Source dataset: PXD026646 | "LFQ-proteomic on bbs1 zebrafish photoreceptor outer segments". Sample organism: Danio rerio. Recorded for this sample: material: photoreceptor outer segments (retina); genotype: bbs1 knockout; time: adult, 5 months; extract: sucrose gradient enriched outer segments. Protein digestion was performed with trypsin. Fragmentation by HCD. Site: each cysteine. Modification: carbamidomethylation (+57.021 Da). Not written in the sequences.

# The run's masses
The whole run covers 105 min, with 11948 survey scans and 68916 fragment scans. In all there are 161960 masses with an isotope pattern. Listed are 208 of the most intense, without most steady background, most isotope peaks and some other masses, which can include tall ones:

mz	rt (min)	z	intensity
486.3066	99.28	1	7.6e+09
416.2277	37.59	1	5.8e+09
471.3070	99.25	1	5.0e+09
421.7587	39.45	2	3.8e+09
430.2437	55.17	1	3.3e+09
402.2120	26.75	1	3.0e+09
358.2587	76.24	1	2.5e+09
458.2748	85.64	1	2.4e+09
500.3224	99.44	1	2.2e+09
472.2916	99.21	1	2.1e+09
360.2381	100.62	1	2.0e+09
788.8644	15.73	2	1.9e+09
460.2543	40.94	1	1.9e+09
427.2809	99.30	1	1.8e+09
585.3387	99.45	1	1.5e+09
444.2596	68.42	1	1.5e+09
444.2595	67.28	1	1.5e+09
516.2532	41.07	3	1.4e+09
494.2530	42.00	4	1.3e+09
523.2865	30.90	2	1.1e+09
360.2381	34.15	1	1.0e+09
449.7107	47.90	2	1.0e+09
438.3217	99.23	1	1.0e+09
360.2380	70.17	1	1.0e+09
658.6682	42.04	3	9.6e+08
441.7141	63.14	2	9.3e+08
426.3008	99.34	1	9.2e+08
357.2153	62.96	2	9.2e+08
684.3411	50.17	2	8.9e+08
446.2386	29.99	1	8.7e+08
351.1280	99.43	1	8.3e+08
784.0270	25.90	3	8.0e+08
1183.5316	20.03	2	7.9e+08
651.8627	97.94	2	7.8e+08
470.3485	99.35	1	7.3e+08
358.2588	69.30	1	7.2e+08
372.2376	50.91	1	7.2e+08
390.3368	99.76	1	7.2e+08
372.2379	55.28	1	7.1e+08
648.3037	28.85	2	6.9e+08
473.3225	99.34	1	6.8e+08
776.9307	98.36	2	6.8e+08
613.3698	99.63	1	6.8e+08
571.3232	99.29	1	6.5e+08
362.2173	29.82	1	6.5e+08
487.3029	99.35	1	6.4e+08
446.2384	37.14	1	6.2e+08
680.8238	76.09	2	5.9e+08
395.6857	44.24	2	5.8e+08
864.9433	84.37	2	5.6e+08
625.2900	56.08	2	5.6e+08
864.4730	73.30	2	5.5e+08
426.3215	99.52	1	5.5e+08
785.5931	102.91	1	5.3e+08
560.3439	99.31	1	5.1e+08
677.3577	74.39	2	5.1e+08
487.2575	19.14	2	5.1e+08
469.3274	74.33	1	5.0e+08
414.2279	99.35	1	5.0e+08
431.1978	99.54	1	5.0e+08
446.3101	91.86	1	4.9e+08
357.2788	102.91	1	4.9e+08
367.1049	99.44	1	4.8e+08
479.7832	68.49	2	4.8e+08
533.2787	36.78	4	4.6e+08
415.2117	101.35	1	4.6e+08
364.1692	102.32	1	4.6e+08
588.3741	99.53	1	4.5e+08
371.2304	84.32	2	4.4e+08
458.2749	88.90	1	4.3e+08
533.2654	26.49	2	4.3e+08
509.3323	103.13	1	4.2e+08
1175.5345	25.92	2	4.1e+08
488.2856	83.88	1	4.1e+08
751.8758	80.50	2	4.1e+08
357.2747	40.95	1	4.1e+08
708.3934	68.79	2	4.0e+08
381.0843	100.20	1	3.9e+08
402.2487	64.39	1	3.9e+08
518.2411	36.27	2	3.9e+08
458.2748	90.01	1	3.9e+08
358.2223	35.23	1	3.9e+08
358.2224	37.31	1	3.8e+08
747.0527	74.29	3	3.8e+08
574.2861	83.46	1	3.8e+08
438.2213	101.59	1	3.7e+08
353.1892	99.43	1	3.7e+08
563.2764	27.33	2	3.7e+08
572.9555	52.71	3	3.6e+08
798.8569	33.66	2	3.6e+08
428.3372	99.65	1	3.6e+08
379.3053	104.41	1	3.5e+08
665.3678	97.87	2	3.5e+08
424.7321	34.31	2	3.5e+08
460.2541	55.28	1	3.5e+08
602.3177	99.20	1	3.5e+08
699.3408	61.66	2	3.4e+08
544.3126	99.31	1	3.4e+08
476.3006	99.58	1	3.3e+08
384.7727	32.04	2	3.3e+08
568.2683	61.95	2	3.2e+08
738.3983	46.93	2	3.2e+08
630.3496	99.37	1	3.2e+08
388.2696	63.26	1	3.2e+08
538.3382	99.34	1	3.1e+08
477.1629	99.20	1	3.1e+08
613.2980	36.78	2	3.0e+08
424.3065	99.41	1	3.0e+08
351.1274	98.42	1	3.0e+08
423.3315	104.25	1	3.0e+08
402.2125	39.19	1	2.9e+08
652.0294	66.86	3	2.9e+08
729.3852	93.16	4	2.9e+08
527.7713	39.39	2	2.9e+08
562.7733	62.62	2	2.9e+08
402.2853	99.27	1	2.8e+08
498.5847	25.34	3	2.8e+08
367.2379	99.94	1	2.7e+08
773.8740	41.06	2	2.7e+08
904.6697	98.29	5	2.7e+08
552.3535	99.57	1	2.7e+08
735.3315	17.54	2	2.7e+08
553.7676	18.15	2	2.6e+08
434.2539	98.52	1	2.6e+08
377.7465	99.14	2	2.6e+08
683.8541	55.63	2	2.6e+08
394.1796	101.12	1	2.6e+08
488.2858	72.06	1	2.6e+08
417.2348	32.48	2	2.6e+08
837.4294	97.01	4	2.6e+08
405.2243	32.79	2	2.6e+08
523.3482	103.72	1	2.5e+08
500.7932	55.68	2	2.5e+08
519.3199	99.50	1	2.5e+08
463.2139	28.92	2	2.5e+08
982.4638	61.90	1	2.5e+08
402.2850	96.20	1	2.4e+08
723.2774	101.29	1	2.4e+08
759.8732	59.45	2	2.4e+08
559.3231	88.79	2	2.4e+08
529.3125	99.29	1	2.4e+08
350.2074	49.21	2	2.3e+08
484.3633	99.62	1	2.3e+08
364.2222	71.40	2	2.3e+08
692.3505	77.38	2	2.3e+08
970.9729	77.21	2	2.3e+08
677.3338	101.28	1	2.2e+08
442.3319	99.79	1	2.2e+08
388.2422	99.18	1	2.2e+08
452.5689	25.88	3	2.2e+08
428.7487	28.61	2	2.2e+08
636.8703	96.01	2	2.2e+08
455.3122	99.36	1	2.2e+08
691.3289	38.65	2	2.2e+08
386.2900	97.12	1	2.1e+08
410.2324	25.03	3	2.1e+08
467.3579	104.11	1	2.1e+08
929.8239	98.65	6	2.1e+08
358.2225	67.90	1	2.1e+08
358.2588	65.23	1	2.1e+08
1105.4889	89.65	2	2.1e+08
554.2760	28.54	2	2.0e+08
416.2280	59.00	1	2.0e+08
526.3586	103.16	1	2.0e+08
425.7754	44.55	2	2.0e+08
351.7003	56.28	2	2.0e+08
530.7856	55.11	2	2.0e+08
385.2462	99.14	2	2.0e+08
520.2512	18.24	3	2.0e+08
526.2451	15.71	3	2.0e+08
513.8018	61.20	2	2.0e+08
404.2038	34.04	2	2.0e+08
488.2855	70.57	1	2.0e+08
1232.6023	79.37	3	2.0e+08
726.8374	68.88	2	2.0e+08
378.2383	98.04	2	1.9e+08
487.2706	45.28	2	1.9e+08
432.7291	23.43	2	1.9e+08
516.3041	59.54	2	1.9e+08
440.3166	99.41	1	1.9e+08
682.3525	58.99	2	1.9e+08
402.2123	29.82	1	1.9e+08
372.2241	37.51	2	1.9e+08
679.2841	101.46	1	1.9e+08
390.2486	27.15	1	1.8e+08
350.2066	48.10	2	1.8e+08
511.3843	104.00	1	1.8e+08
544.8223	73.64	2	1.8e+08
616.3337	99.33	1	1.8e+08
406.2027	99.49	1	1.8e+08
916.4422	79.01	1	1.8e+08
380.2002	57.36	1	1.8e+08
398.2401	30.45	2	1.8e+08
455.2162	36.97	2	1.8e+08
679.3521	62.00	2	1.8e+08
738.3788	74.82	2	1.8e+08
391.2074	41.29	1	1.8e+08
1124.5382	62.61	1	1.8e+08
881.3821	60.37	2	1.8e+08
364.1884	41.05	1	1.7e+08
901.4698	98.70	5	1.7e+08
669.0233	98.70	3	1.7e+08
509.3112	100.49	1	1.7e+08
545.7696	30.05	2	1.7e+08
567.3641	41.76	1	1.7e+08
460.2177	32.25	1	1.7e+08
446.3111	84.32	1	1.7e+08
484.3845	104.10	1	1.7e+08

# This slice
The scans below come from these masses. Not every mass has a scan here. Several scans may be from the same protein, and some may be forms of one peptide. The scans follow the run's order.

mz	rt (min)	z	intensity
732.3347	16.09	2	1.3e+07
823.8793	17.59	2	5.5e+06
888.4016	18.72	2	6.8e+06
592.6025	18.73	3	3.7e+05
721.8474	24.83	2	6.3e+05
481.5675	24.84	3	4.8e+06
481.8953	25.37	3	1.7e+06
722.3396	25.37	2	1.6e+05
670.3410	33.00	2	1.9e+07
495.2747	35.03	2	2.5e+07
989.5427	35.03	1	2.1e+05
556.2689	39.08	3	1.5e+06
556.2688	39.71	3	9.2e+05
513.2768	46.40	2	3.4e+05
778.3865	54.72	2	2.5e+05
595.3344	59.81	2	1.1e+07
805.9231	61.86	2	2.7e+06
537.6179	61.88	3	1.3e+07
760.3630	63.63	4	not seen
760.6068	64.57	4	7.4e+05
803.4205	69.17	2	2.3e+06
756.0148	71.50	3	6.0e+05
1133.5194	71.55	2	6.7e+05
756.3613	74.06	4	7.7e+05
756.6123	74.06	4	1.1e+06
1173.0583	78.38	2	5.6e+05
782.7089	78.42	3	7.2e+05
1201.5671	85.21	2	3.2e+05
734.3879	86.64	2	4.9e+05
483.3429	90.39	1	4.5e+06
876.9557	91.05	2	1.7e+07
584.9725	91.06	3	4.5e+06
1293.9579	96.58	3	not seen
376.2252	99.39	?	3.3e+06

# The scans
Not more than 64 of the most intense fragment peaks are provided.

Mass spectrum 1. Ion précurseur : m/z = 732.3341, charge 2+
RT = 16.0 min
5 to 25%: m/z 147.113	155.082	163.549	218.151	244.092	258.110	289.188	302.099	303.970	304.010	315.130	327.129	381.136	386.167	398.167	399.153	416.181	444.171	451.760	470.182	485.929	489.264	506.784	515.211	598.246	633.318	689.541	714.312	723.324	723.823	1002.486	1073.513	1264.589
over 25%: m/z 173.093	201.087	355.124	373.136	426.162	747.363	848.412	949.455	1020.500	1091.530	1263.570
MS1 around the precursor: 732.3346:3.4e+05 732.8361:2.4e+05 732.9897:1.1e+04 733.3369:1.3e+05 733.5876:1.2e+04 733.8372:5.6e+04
Assigned peaks: y1 (147.113), y2 (218.151), y3 (289.188), y5 (489.264), y7 (633.318), y8 (747.363), y9 (848.412), y10 (949.455), y11 (1020.500), y12 (1091.530), y14 (1263.570), b2 (201.087), b3 (258.110), b4 (373.136), b5 (444.171), b6 (515.211), y11-H2O (1002.486), y12-H2O (1073.513), b4-H2O (355.124), b5-H2O (426.162), b7-H2O (598.246), a2 (173.093), a5 (416.181), precursor-H2O++ (723.324), precursor-NH3++ (723.823), GDA internal (244.092), EGD internal (302.099), GDAA internal (315.130)
Assignment: AEGDAATTNGSAEAAK [secure, 99%]
Protein: MARCKS-related protein 1-B (marcksl1b, Q6NWH2)

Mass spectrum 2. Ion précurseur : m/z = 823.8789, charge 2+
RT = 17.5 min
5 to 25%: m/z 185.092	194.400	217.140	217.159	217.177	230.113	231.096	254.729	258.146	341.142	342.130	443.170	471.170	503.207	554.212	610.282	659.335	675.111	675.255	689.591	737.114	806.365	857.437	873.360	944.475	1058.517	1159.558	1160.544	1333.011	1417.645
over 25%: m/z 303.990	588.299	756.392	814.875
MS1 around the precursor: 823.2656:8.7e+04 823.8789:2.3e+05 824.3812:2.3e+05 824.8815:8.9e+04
Assigned peaks: y5 (588.299), y6 (659.335), y7 (756.392), y8 (857.437), y9 (944.475), y10 (1058.517), y11 (1159.558), y13 (1417.645), b2 (230.113), y2-NH3 (258.146), b3-H2O (341.142), b3-NH3 (342.130), b4-NH3 (471.170), b8-H2O (873.360), precursor-H2O++ (814.875), PS internal (185.092), TE internal (231.096), PAPSEQ internal (610.282)
Assignment: QTEETNSTPAPSEQK [secure, 99%]
Protein: MARCKS-related protein 1-B (marcksl1b, Q6NWH2)

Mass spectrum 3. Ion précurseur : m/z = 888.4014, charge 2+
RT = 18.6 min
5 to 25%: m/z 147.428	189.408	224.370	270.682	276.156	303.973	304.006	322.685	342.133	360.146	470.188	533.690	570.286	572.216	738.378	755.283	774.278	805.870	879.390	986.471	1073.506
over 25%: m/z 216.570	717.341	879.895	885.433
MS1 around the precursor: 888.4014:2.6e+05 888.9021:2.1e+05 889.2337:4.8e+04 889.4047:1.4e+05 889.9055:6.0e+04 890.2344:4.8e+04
Against scan 2, this peptide measures about 129.04 Da heavier. Moved by the same mass: that scan's y5 to 717.341 (y6 here), y7 to 885.433 (y8 here), y8 to 986.471 (y9 here), y9 to 1073.506 (y10 here).
Assigned peaks: y2 (276.156), y6 (717.341), y8 (885.433), y9 (986.471), y10 (1073.506), b3-NH3 (342.133), b4-H2O (470.188), b5-NH3 (572.216), b15-H2O++ (805.870), precursor-H2O++ (879.390), precursor-NH3++ (879.895), PSEQK internal (570.286)
Assignment: QTEETNSTPAPSEQKE [probable, 90%]
Protein: MARCKS-related protein 1-B (marcksl1b, Q6NWH2)

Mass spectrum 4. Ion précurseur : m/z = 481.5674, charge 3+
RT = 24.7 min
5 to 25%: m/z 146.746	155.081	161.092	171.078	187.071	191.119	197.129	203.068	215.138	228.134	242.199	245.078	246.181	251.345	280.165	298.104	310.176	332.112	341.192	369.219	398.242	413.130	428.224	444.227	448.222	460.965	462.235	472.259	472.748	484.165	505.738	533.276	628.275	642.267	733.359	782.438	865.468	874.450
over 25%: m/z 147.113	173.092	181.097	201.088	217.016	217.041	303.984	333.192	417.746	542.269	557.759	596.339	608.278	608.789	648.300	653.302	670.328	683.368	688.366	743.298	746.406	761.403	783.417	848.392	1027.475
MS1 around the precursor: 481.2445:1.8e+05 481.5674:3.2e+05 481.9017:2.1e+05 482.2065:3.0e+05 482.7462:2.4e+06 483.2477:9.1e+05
Assigned peaks: y1 (147.113), y3 (341.192), y4 (428.224), y5 (542.269), y6 (670.328), y7 (783.417), y9 (1027.475), y10++ (557.759), y11++ (608.278), b3 (228.134), y6-NH3 (653.302), y8-NH3++ (448.222), y9-NH3++ (505.738), b7-H2O (642.267)
Assignment: GGLTSDEIQNSGHK [secure, 99%]
Protein: a variant or close relative of Nectin 1b isoform X10 (nectin1b, A0AC58HTH8)

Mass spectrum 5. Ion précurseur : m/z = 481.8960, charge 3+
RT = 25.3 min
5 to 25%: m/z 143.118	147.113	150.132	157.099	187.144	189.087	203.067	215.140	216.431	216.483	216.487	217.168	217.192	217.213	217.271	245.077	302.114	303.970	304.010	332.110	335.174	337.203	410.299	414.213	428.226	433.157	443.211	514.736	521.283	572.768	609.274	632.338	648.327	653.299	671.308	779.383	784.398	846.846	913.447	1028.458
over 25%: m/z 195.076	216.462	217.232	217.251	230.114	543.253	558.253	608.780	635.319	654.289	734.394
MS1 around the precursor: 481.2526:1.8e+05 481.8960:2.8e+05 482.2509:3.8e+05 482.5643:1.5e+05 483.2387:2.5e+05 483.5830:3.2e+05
Compared with scan 4, the neutral mass is about 0.99 Da heavier. The peaks in common include that scan's y1 and y4. Moved by the same mass, divided by the ion's charge: scan 4's y5 to 543.253, y6 to 671.308, y7 to 784.398, y9 to 1028.458, y10++ to 558.253.
Assigned peaks: y1 (147.113), y4 (428.226), y5 (543.253), y6 (671.308), y7 (784.398), y8 (913.447), y9 (1028.458), y9++ (514.736), y10++ (558.253), y11++ (608.780), y6-H2O (653.299), y6-NH3 (654.289), SDE internal (332.110), TSDE internal (433.157)
Assignment: GGLTSDEIQN(+0.98)SGHK [secure, 98%]
Protein: a variant or close relative of Nectin 1b isoform X10 (nectin1b, A0AC58HTH8)

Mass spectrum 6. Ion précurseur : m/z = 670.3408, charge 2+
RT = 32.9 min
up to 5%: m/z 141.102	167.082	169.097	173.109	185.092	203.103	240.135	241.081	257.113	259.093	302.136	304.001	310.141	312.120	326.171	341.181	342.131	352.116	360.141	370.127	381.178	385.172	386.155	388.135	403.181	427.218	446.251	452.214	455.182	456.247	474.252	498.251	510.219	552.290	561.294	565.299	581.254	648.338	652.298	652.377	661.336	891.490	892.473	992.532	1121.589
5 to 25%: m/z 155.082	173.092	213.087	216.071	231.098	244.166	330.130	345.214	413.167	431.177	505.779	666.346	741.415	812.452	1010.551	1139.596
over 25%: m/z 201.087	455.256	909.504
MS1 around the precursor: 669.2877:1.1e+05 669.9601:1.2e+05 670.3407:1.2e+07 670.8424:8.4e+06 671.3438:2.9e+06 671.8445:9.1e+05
Assigned peaks: y2 (244.166), y3 (345.214), y4 (474.252), y7 (741.415), y8 (812.452), y9 (909.504), y9++ (455.256), y10 (1010.551), y10++ (505.779), y11 (1139.596), b2 (201.087), b3 (330.130), b4 (431.177), y4-H2O (456.247), y9-H2O (891.490), y9-NH3 (892.473), y9-H2O++ (446.251), y10-H2O (992.532), y11-H2O (1121.589), y11-H2O++ (561.294), b3-H2O (312.120), b4-H2O (413.167), b5-H2O (510.219), b6-H2O (581.254), b7-H2O (652.298), a2 (173.092), a3 (302.136), a4 (403.181), precursor-H2O++ (661.336), PA-CO internal (141.102), PA internal (169.097), ET-CO internal (203.103), ET-H2O internal (213.087), ET internal (231.098), PAA internal (240.135), EE-H2O internal (241.081), EE internal (259.093), PVE internal (326.171), TPAA internal (341.181), EET-H2O internal (342.131), EET internal (360.141), PVET internal (427.218), PAAPVE internal (565.299)
Assignment: AEETPAAPVETPK [secure, 99%]
Protein: MARCKS-related protein 1-B (marcksl1b, Q6NWH2)

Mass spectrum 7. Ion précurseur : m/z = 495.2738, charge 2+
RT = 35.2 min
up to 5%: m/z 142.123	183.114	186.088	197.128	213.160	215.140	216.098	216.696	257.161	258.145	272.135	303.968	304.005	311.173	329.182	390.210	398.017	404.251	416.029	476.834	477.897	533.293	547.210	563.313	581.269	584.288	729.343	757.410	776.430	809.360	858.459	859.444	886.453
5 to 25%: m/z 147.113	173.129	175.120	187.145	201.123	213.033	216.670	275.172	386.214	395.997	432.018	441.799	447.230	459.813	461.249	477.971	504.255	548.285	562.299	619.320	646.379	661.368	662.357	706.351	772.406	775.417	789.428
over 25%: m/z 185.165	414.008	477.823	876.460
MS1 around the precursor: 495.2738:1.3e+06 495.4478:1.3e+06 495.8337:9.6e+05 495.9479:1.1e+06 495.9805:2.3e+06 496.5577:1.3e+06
Assigned peaks: y1 (147.113), y2 (275.172), y3 (461.249), y4 (562.299), y5 (661.368), y6 (789.428), y7 (876.460), b2 (201.123), b3 (329.182), y2-H2O (257.161), y2-NH3 (258.145), y6-NH3 (772.406), y6-H2O++ (386.214), b2-H2O (183.114), b3-H2O (311.173), a2 (173.129)
Assignment: ISQVTWQK [secure, 99%]
Protein: Nectin 1b isoform X10 (nectin1b, A0AC58HTH8) (or a close relative)

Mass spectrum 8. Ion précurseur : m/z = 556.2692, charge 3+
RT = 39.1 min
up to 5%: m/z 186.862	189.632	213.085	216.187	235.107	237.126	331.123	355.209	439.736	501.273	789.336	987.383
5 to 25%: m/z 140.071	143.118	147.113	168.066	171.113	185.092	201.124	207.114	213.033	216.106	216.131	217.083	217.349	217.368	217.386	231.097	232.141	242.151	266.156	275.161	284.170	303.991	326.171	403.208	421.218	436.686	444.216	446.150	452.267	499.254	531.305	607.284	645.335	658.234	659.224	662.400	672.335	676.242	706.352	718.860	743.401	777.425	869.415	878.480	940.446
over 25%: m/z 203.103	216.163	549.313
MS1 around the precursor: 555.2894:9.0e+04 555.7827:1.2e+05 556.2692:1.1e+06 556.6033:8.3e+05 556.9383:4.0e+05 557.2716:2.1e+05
Assigned peaks: y1 (147.113), y2 (284.170), y3 (355.209), y4 (452.267), y5 (549.313), y5++ (275.161), y6 (662.400), y7 (777.425), y8 (878.480), y8++ (439.736), y13++ (718.860), b2 (231.097), b6 (676.242), b7 (789.336), b2-H2O (213.085), b6-H2O (658.234), b6-NH3 (659.224), b9-H2O (987.383), a2 (203.103), TD internal (217.083), DLP internal (326.171), TDN internal (331.123), PPAH internal (403.208), TDND internal (446.150)
Assignment: TETDNDLTDLPPAHK [secure, 99%]
Protein: Nectin 1b isoform X10 (nectin1b, A0AC58HTH8)

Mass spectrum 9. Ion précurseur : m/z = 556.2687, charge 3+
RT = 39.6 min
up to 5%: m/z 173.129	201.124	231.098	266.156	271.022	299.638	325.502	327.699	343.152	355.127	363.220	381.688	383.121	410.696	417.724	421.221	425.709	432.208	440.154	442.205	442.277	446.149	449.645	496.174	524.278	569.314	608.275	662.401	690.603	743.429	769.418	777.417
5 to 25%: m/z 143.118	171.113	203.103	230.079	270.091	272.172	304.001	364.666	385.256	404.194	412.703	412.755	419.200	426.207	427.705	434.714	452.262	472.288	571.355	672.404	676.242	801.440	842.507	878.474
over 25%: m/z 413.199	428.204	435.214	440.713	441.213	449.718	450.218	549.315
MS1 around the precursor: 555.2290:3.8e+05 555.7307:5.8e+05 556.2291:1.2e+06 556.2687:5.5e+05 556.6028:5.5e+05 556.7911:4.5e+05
Same precursor as scan 8. The peaks in common include that scan's b2, b6, y4, y5, y6 and y8.
Assigned peaks: y4 (452.262), y5 (549.315), y6 (662.401), y8 (878.474), b2 (231.098), b6 (676.242), a2 (203.103)
Assignment: TETDNDLTDLPPAHK [probable, 90%]
Protein: Nectin 1b isoform X10 (nectin1b, A0AC58HTH8)

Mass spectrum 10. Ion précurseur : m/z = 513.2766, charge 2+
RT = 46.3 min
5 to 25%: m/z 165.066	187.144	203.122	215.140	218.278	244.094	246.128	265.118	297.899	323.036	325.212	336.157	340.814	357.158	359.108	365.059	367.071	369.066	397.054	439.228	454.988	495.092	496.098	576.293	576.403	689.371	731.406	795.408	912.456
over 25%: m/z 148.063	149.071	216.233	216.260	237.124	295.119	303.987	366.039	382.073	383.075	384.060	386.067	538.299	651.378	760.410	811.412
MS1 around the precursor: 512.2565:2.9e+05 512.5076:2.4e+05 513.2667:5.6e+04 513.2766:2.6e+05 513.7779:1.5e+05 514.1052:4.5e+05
Assigned peaks: y3 (439.228), y4 (538.299), y5 (651.378), y6 (811.412), y7 (912.456), b2 (215.140), b3-H2O (357.158), a2 (187.144)
Assignment: LTCIVTYR [secure, 99%]
Protein: Nectin 1b isoform X10 (nectin1b, A0AC58HTH8)

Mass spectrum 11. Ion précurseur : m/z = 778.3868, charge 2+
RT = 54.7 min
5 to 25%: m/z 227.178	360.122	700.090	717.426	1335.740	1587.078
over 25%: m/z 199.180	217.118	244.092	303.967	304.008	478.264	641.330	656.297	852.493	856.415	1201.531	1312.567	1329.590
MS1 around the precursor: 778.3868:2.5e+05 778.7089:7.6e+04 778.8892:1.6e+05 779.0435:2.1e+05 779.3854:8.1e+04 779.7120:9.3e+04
Assigned peaks: y4 (478.264), y5 (641.330), y7 (856.415), y10 (1201.531), y11 (1329.590), b2 (227.178), y2-NH3 (217.118), y11-NH3 (1312.567), y11-H2O++ (656.297), a2 (199.180)
Assignment: LIQTDESQYPFSK [probable, 90%]
Protein: Lipase maturation factor 2a isoform X1 (lmf2a, A0AC58HUH5)

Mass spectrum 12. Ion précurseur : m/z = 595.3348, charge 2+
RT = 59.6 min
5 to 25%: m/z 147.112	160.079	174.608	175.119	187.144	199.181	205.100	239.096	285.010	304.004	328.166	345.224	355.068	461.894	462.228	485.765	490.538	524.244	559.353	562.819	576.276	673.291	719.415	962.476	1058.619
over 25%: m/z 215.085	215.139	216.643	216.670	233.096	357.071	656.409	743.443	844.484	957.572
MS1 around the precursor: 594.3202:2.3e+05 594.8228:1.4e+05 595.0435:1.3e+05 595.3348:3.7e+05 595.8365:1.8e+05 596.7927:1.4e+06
Assigned peaks: y1 (175.119), y3 (345.224), y5 (559.353), y6 (656.409), y7 (743.443), y8 (844.484), y9 (957.572), y10 (1058.619), b2 (233.096), b2-H2O (215.085), b3-H2O (328.166), a2 (205.100), TL-CO internal (187.144), TL internal (215.139)
Assignment: MTLTSPTIVAR [secure, 99%]
Protein: Nectin 1b isoform X10 (nectin1b, A0AC58HTH8)

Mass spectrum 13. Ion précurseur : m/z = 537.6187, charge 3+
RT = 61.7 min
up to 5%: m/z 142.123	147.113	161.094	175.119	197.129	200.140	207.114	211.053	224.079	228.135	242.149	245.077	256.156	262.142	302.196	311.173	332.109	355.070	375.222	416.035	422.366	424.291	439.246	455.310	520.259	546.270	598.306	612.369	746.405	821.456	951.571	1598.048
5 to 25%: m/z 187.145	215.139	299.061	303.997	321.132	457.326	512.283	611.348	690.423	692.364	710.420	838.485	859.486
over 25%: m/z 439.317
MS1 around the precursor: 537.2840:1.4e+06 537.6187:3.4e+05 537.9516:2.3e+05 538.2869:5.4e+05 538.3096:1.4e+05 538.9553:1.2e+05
Assigned peaks: y1 (147.113), y2 (262.142), y3 (375.222), y4 (512.283), y5 (611.348), y6 (710.420), y7 (838.485), y8 (951.571), y12++ (692.364), b3 (228.135), y7-NH3 (821.456), b4-H2O (311.173), a3 (200.140), SDE internal (332.109)
Assignment: GGLTSDEIQVVHLDK [secure, 99%]
Protein: Nectin 1b isoform X10 (nectin1b, A0AC58HTH8)

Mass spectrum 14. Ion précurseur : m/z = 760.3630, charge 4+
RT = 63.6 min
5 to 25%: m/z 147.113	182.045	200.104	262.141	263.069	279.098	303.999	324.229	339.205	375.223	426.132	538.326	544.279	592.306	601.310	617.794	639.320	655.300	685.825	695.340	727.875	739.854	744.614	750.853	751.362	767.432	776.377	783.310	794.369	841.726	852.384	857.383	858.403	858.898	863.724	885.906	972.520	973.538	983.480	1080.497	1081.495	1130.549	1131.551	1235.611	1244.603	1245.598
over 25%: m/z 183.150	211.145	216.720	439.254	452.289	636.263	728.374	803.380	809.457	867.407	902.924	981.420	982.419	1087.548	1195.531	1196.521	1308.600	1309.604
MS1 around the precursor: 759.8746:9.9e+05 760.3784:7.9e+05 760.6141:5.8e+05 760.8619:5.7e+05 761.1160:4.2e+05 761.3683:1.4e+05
Assigned peaks: y1 (147.113), y6 (639.320), y10 (1130.549), y13++ (695.340), y15++ (803.380), y16++ (867.407), y17++ (902.924), b2 (211.145), b3 (324.229), b4 (452.289), b7 (809.457), b8 (972.520), b9 (1087.548), y14-H2O++ (750.853), y15-H2O++ (794.369), y16-H2O++ (858.403), y16-NH3++ (858.898), a2 (183.150), AQ internal (200.104), DM(+15.99) internal (263.069), YD internal (279.098), PLQ internal (339.205), YDM(+15.99) internal (426.132), PPYYD internal (636.263), y10 isotope (1131.551)
Assignment: IPLQPPYYDM(+15.99)AQSESTAFTDKPNSGHK [probable, 95%]
Protein: Nectin 1b isoform X10 (nectin1b, A0AC58HTH8)
Probable co-eluting peptide: PIIDVENM(+15.99)TDLDK, 2+, precursor 759.87. Ions: y2 (262.141), y3 (375.223), b4 (439.254), b5 (538.326), y8 (981.420), y11 (1308.600)

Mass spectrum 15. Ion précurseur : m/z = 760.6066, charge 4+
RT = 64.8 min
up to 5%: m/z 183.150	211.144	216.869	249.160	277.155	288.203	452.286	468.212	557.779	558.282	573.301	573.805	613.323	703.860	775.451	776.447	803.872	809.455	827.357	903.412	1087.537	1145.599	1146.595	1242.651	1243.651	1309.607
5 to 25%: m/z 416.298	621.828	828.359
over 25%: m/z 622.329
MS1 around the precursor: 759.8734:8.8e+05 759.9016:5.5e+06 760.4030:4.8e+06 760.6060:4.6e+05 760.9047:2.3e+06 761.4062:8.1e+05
Assigned peaks: y15++ (803.872), y17++ (903.412), b2 (211.144), b4 (452.286), b7 (809.455), b9 (1087.537), a2 (183.150)
Assignment: IPLQPPYYDM(+15.99)AQSESTAFTDKPN(+0.98)SGHK [uncertain, 40%]
Protein: Nectin 1b isoform X10 (nectin1b, A0AC58HTH8), if the peptide is right

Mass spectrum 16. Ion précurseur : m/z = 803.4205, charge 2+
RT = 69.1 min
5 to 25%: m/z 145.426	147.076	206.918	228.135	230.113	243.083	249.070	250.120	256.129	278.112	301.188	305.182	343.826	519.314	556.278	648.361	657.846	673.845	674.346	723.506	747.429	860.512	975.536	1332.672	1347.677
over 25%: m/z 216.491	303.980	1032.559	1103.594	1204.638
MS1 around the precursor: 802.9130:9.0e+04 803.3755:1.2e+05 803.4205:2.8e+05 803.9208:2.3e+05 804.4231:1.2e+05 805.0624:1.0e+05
Assigned peaks: y3 (305.182), y5 (519.314), y6 (648.361), y7 (747.429), y8 (860.512), y9 (975.536), y10 (1032.559), y11 (1103.594), y12 (1204.638), y13-H2O++ (657.846), b3-H2O (256.129), b6-H2O (556.278), a2 (147.076), VQ internal (228.135), QT internal (230.113)
Assignment: SSVQTAGDLVETLGTK [secure, 99%]
Protein: Nectin 1b isoform X10 (nectin1b, A0AC58HTH8)

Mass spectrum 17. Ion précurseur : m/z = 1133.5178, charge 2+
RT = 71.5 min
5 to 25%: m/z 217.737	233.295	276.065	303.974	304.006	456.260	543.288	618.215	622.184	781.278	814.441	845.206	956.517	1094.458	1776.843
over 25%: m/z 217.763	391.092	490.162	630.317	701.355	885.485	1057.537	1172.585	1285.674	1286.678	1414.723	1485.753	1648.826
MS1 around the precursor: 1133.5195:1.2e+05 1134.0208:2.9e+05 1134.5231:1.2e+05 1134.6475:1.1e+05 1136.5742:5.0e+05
Assigned peaks: y4 (456.260), y5 (543.288), y6 (630.317), y7 (701.355), y8 (814.441), y9 (885.485), y10 (956.517), y12 (1172.585), y13 (1285.674), y14 (1414.723), y15 (1485.753), y16 (1648.826), y17 (1776.843), b2 (276.065), b3 (391.092), b4 (490.162), b5 (618.215), b6 (781.278), b9 (1094.458), y13 isotope (1286.678)
Assignment: DCDVQYAELDTAALASSPSPR [secure, 99%]
Protein: Nectin 1b isoform X10 (nectin1b, A0AC58HTH8)

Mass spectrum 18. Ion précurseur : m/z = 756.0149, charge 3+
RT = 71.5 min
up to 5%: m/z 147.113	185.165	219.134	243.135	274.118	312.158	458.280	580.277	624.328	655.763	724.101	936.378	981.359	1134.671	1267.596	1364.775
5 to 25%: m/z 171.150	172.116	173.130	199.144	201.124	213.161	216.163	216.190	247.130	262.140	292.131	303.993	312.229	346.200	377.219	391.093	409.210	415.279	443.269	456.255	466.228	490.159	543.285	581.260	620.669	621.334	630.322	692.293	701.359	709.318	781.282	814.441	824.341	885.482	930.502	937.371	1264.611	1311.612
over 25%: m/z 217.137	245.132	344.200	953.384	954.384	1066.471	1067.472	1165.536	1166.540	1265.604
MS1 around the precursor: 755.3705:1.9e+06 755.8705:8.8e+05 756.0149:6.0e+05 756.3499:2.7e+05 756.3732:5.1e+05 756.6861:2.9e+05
Same neutral mass as scan 17, in a different charge state and at about the same time. Shared peaks include scan 17's b4, b6, y4, y5, y6, y7, y8 and y9.
Assigned peaks: y4 (456.255), y5 (543.285), y6 (630.322), y7 (701.359), y8 (814.441), y9 (885.482), b3 (391.093), b4 (490.159), b6 (781.282), b8 (981.359)
Assignment: DCDVQYAELDTAALASSPSPR [secure, 99%]
Protein: Nectin 1b isoform X10 (nectin1b, A0AC58HTH8)
Probable co-eluting peptide: MIVVIEDQDGFDK, 2+, precursor 754.87. Ions: y1 (147.113), b2 (245.132), y2 (262.140), b3 (344.200), y3 (409.210), b4 (443.269), y4 (466.228), y5 (581.260), y6 (709.318), y7 (824.341), y8 (953.384), y9 (1066.471), y10 (1165.536), y11 (1264.611)

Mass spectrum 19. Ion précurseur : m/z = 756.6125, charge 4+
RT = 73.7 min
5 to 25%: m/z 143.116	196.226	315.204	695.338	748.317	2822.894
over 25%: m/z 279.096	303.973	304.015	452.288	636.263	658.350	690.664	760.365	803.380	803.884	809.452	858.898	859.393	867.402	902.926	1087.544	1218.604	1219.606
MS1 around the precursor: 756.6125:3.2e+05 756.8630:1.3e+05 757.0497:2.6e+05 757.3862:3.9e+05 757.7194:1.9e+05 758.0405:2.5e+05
Assigned peaks: y13++ (695.338), y15++ (803.380), y16++ (867.402), y17++ (902.926), b4 (452.288), b7 (809.452), b9 (1087.544), b10 (1218.604), y16-NH3++ (858.898), PPYYD internal (636.263), y15++ isotope (803.884), y16-NH3++ isotope (859.393), b10 isotope (1219.606)
Assignment: IPLQPPYYDMAQSESTAFTDKPNSGHK with an M+1 precursor [probable, 90%]
Protein: Nectin 1b isoform X10 (nectin1b, A0AC58HTH8)

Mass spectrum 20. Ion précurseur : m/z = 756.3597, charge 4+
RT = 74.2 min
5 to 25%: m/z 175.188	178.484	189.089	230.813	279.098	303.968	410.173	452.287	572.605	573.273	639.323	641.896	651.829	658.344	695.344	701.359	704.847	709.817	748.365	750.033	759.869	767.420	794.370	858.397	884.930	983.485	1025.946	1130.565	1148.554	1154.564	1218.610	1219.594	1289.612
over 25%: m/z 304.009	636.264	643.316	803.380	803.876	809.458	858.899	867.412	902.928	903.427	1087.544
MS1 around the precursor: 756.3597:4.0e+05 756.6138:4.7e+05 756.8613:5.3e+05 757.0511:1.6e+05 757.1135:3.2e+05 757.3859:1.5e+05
Compared with scan 14, the neutral mass is about 16.01 Da lighter. Shared peaks include scan 14's b7, b9, y6, y10, y13++, y15++, y16++ and y17++.
Assigned peaks: y6 (639.323), y7 (767.420), y9 (983.485), y10 (1130.565), y12++ (651.829), y13++ (695.344), y14++ (759.869), y15++ (803.380), y16++ (867.412), y17++ (902.928), y19++ (1025.946), b4 (452.287), b7 (809.458), b9 (1087.544), b11 (1289.612), y12-NH3++ (643.316), y15-H2O++ (794.370), y16-H2O++ (858.397), y16-NH3++ (858.899), ST internal (189.089), YD internal (279.098), PPYYD internal (636.264), y15++ isotope (803.876), y17++ isotope (903.427)
Assignment: IPLQPPYYDMAQSESTAFTDKPNSGHK [secure, 99%]
Protein: Nectin 1b isoform X10 (nectin1b, A0AC58HTH8)

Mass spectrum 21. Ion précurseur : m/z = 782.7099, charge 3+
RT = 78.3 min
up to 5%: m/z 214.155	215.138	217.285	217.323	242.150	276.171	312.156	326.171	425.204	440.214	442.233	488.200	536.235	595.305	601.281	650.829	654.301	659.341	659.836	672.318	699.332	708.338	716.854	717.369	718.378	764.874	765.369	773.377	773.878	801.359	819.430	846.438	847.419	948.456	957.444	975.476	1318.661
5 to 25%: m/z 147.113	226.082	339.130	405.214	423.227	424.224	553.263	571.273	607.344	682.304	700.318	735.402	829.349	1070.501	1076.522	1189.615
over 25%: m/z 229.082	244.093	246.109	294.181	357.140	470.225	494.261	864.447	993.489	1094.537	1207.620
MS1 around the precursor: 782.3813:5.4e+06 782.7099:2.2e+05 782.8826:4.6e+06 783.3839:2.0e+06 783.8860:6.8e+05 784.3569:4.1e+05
Assigned peaks: y2 (276.171), y8 (819.430), y9 (948.456), b10 (975.476)
Assignment: GPVTYELGGTYVCEATNSIGTR with an M+1 precursor [outside chance, 30%]
Protein: Nectin 1b isoform X10 (nectin1b, A0AC58HTH8), if the peptide is right

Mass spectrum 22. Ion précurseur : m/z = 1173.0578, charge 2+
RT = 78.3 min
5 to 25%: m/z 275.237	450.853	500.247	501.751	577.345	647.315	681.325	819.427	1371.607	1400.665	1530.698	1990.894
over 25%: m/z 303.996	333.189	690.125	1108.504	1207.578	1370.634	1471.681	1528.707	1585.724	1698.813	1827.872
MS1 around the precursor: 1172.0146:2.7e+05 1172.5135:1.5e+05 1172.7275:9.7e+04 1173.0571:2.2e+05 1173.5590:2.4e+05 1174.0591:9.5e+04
Assigned peaks: y3 (333.189), y8 (819.427), y10 (1108.504), y11 (1207.578), y12 (1370.634), y13 (1471.681), y14 (1528.707), y15 (1585.724), y16 (1698.813), y17 (1827.872), y18 (1990.894), b6 (647.315), b5-H2O (500.247)
Assignment: GPVTYELGGTYVCEATNSIGTR [secure, 99%]
Protein: Nectin 1b isoform X10 (nectin1b, A0AC58HTH8)

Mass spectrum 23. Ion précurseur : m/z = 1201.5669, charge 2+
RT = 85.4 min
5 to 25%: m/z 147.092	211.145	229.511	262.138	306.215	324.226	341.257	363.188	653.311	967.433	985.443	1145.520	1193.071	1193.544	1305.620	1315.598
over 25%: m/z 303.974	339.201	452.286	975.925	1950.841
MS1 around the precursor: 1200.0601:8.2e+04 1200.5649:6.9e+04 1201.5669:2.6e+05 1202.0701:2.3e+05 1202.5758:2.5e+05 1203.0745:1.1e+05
Relative to scan 14, the neutral mass is about 636.30 Da lighter. Shared peaks include that scan's b2, b3 and b4.
Assigned peaks: y2 (262.138), y3 (363.188), y9 (985.443), y12 (1315.598), y17 (1950.841), y17++ (975.925), b2 (211.145), b3 (324.226), b4 (452.286), y9-H2O (967.433), b3-H2O (306.215), precursor-NH3++ (1193.071), PLQ internal (339.201)
Assignment: IPLQPPYYDMAQSESTAFTDK [probable, 90%]
Protein: Nectin 1b isoform X10 (nectin1b, A0AC58HTH8)

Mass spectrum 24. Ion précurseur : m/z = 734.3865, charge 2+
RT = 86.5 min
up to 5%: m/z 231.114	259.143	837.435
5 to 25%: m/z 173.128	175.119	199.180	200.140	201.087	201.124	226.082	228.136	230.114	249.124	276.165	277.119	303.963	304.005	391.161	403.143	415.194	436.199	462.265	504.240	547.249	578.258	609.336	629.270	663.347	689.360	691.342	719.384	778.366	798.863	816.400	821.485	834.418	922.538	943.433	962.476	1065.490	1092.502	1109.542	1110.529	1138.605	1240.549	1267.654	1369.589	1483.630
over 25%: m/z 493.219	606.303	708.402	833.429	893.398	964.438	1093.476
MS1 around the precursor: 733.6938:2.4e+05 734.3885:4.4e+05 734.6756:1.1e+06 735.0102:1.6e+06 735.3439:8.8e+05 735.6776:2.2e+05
Assigned peaks: y1 (175.119), y4 (462.265), y5 (609.336), y6 (708.402), y7 (821.485), y8 (922.538), y10 (1138.605), y11 (1267.654), b2 (201.124), b6-H2O (629.270), a2 (173.128)
Assignment: SLEDTTIVFSSLR [secure, 99%]
Protein: Nectin 1b isoform X10 (nectin1b, A0AC58HTH8)

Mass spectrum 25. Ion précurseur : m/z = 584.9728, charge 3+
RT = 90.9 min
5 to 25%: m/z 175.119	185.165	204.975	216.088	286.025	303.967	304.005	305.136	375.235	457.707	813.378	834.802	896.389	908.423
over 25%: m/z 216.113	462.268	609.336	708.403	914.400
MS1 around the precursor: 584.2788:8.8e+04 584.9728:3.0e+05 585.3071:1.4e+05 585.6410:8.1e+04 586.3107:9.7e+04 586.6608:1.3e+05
Relative to scan 24, the neutral mass is about 285.14 Da heavier. The peaks in common include that scan's y1, y4, y5 and y6.
Assigned peaks: y1 (175.119), y3 (375.235), y4 (462.268), y5 (609.336), y6 (708.403)
Assignment: TPSSLEDTTIVFSSLR [probable, 90%]
Protein: Nectin 1b isoform X10 (nectin1b, A0AC58HTH8)

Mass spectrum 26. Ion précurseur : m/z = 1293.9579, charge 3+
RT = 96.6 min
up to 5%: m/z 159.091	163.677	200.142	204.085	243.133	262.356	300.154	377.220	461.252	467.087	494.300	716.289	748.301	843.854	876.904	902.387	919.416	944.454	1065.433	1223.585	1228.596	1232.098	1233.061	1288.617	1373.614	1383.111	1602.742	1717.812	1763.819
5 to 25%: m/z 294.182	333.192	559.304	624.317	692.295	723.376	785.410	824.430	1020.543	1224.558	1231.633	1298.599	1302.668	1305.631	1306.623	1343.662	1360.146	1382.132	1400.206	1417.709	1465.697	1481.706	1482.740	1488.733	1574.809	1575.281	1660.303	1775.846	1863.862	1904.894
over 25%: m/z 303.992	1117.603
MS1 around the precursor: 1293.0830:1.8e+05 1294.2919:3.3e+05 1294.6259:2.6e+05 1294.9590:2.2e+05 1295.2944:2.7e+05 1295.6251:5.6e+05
Assigned peaks: y2 (333.192), y3 (461.252), y4 (624.317), y5 (723.376), y6 (824.430), y8 (1020.543), y9 (1117.603), y9++ (559.304), y10 (1231.633), y11 (1302.668), y12 (1417.709), y13 (1488.733), y16 (1863.862), b2 (243.133), b3 (300.154), b12 (1465.697), b15 (1775.846), b21++ (1232.098), b24++ (1382.132), b7-NH3 (716.289), b9-NH3 (1065.433), b21-NH3++ (1223.585), b24-NH3++ (1373.614), PPV internal (294.182), PPVTV internal (494.300), imm. W (159.091)
Assignment: IEGFDGNWYLNRPNVQLTCNADANPPVTVYQWK [secure, 99%]
Protein: Nectin 1b isoform X10 (nectin1b, A0AC58HTH8)

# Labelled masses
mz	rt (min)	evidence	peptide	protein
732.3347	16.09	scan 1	AEGDAATTNGSAEAAK	marcksl1b
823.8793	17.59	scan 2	QTEETNSTPAPSEQK	marcksl1b
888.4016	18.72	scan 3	QTEETNSTPAPSEQKE	marcksl1b
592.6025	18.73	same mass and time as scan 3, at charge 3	QTEETNSTPAPSEQKE	marcksl1b
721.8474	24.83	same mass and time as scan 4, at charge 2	GGLTSDEIQNSGHK	a variant or close relative of nectin1b
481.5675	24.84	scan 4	GGLTSDEIQNSGHK	a variant or close relative of nectin1b
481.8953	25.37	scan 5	GGLTSDEIQN(+0.98)SGHK	a variant or close relative of nectin1b
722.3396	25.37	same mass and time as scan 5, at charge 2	GGLTSDEIQN(+0.98)SGHK	a variant or close relative of nectin1b
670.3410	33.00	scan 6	AEETPAAPVETPK	marcksl1b
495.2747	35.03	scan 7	ISQVTWQK	nectin1b (or a close relative)
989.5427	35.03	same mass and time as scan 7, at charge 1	ISQVTWQK	nectin1b (or a close relative)
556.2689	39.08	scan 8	TETDNDLTDLPPAHK	nectin1b
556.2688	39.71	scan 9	TETDNDLTDLPPAHK	nectin1b
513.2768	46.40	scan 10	LTCIVTYR	nectin1b
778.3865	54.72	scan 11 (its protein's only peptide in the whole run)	LIQTDESQYPFSK	lmf2a (rests on one peptide)
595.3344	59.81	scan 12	MTLTSPTIVAR	nectin1b
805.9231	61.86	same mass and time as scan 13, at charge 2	GGLTSDEIQVVHLDK	nectin1b
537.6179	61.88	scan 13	GGLTSDEIQVVHLDK	nectin1b
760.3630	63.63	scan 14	IPLQPPYYDM(+15.99)AQSESTAFTDKPNSGHK	nectin1b
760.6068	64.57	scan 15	IPLQPPYYDM(+15.99)AQSESTAFTDKPN(+0.98)SGHK (only a guess)	nectin1b, if the peptide is right
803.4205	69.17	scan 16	SSVQTAGDLVETLGTK	nectin1b
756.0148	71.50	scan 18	DCDVQYAELDTAALASSPSPR	nectin1b
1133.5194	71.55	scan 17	DCDVQYAELDTAALASSPSPR	nectin1b
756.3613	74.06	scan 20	IPLQPPYYDMAQSESTAFTDKPNSGHK	nectin1b
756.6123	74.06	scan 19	IPLQPPYYDMAQSESTAFTDKPNSGHK with an M+1 precursor	nectin1b
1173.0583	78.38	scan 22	GPVTYELGGTYVCEATNSIGTR	nectin1b
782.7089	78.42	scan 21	GPVTYELGGTYVCEATNSIGTR with an M+1 precursor (only a guess)	nectin1b, if the peptide is right
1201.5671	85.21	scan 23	IPLQPPYYDMAQSESTAFTDK	nectin1b
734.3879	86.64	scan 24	SLEDTTIVFSSLR	nectin1b
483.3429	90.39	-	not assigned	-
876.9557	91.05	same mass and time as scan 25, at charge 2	TPSSLEDTTIVFSSLR	nectin1b
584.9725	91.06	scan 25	TPSSLEDTTIVFSSLR	nectin1b
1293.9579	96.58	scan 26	IEGFDGNWYLNRPNVQLTCNADANPPVTVYQWK	nectin1b
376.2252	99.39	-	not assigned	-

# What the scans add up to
- Scans 1, 2, 3 and 6: 4 peptides of MARCKS-related protein 1-B (marcksl1b, Q6NWH2). These scans cover residues 44-59, 152-164 and 192-207 of its 207 residues.
- Scans 4, 5, 7, 8, 9, 10, 12, 13, 14, 16, 17, 18, 19, 20, 22, 23, 24, 25 and 26: 14 peptides of Nectin 1b isoform X10 (nectin1b, A0AC58HTH8) or of its close relatives. Scans 15 and 21 may belong here too.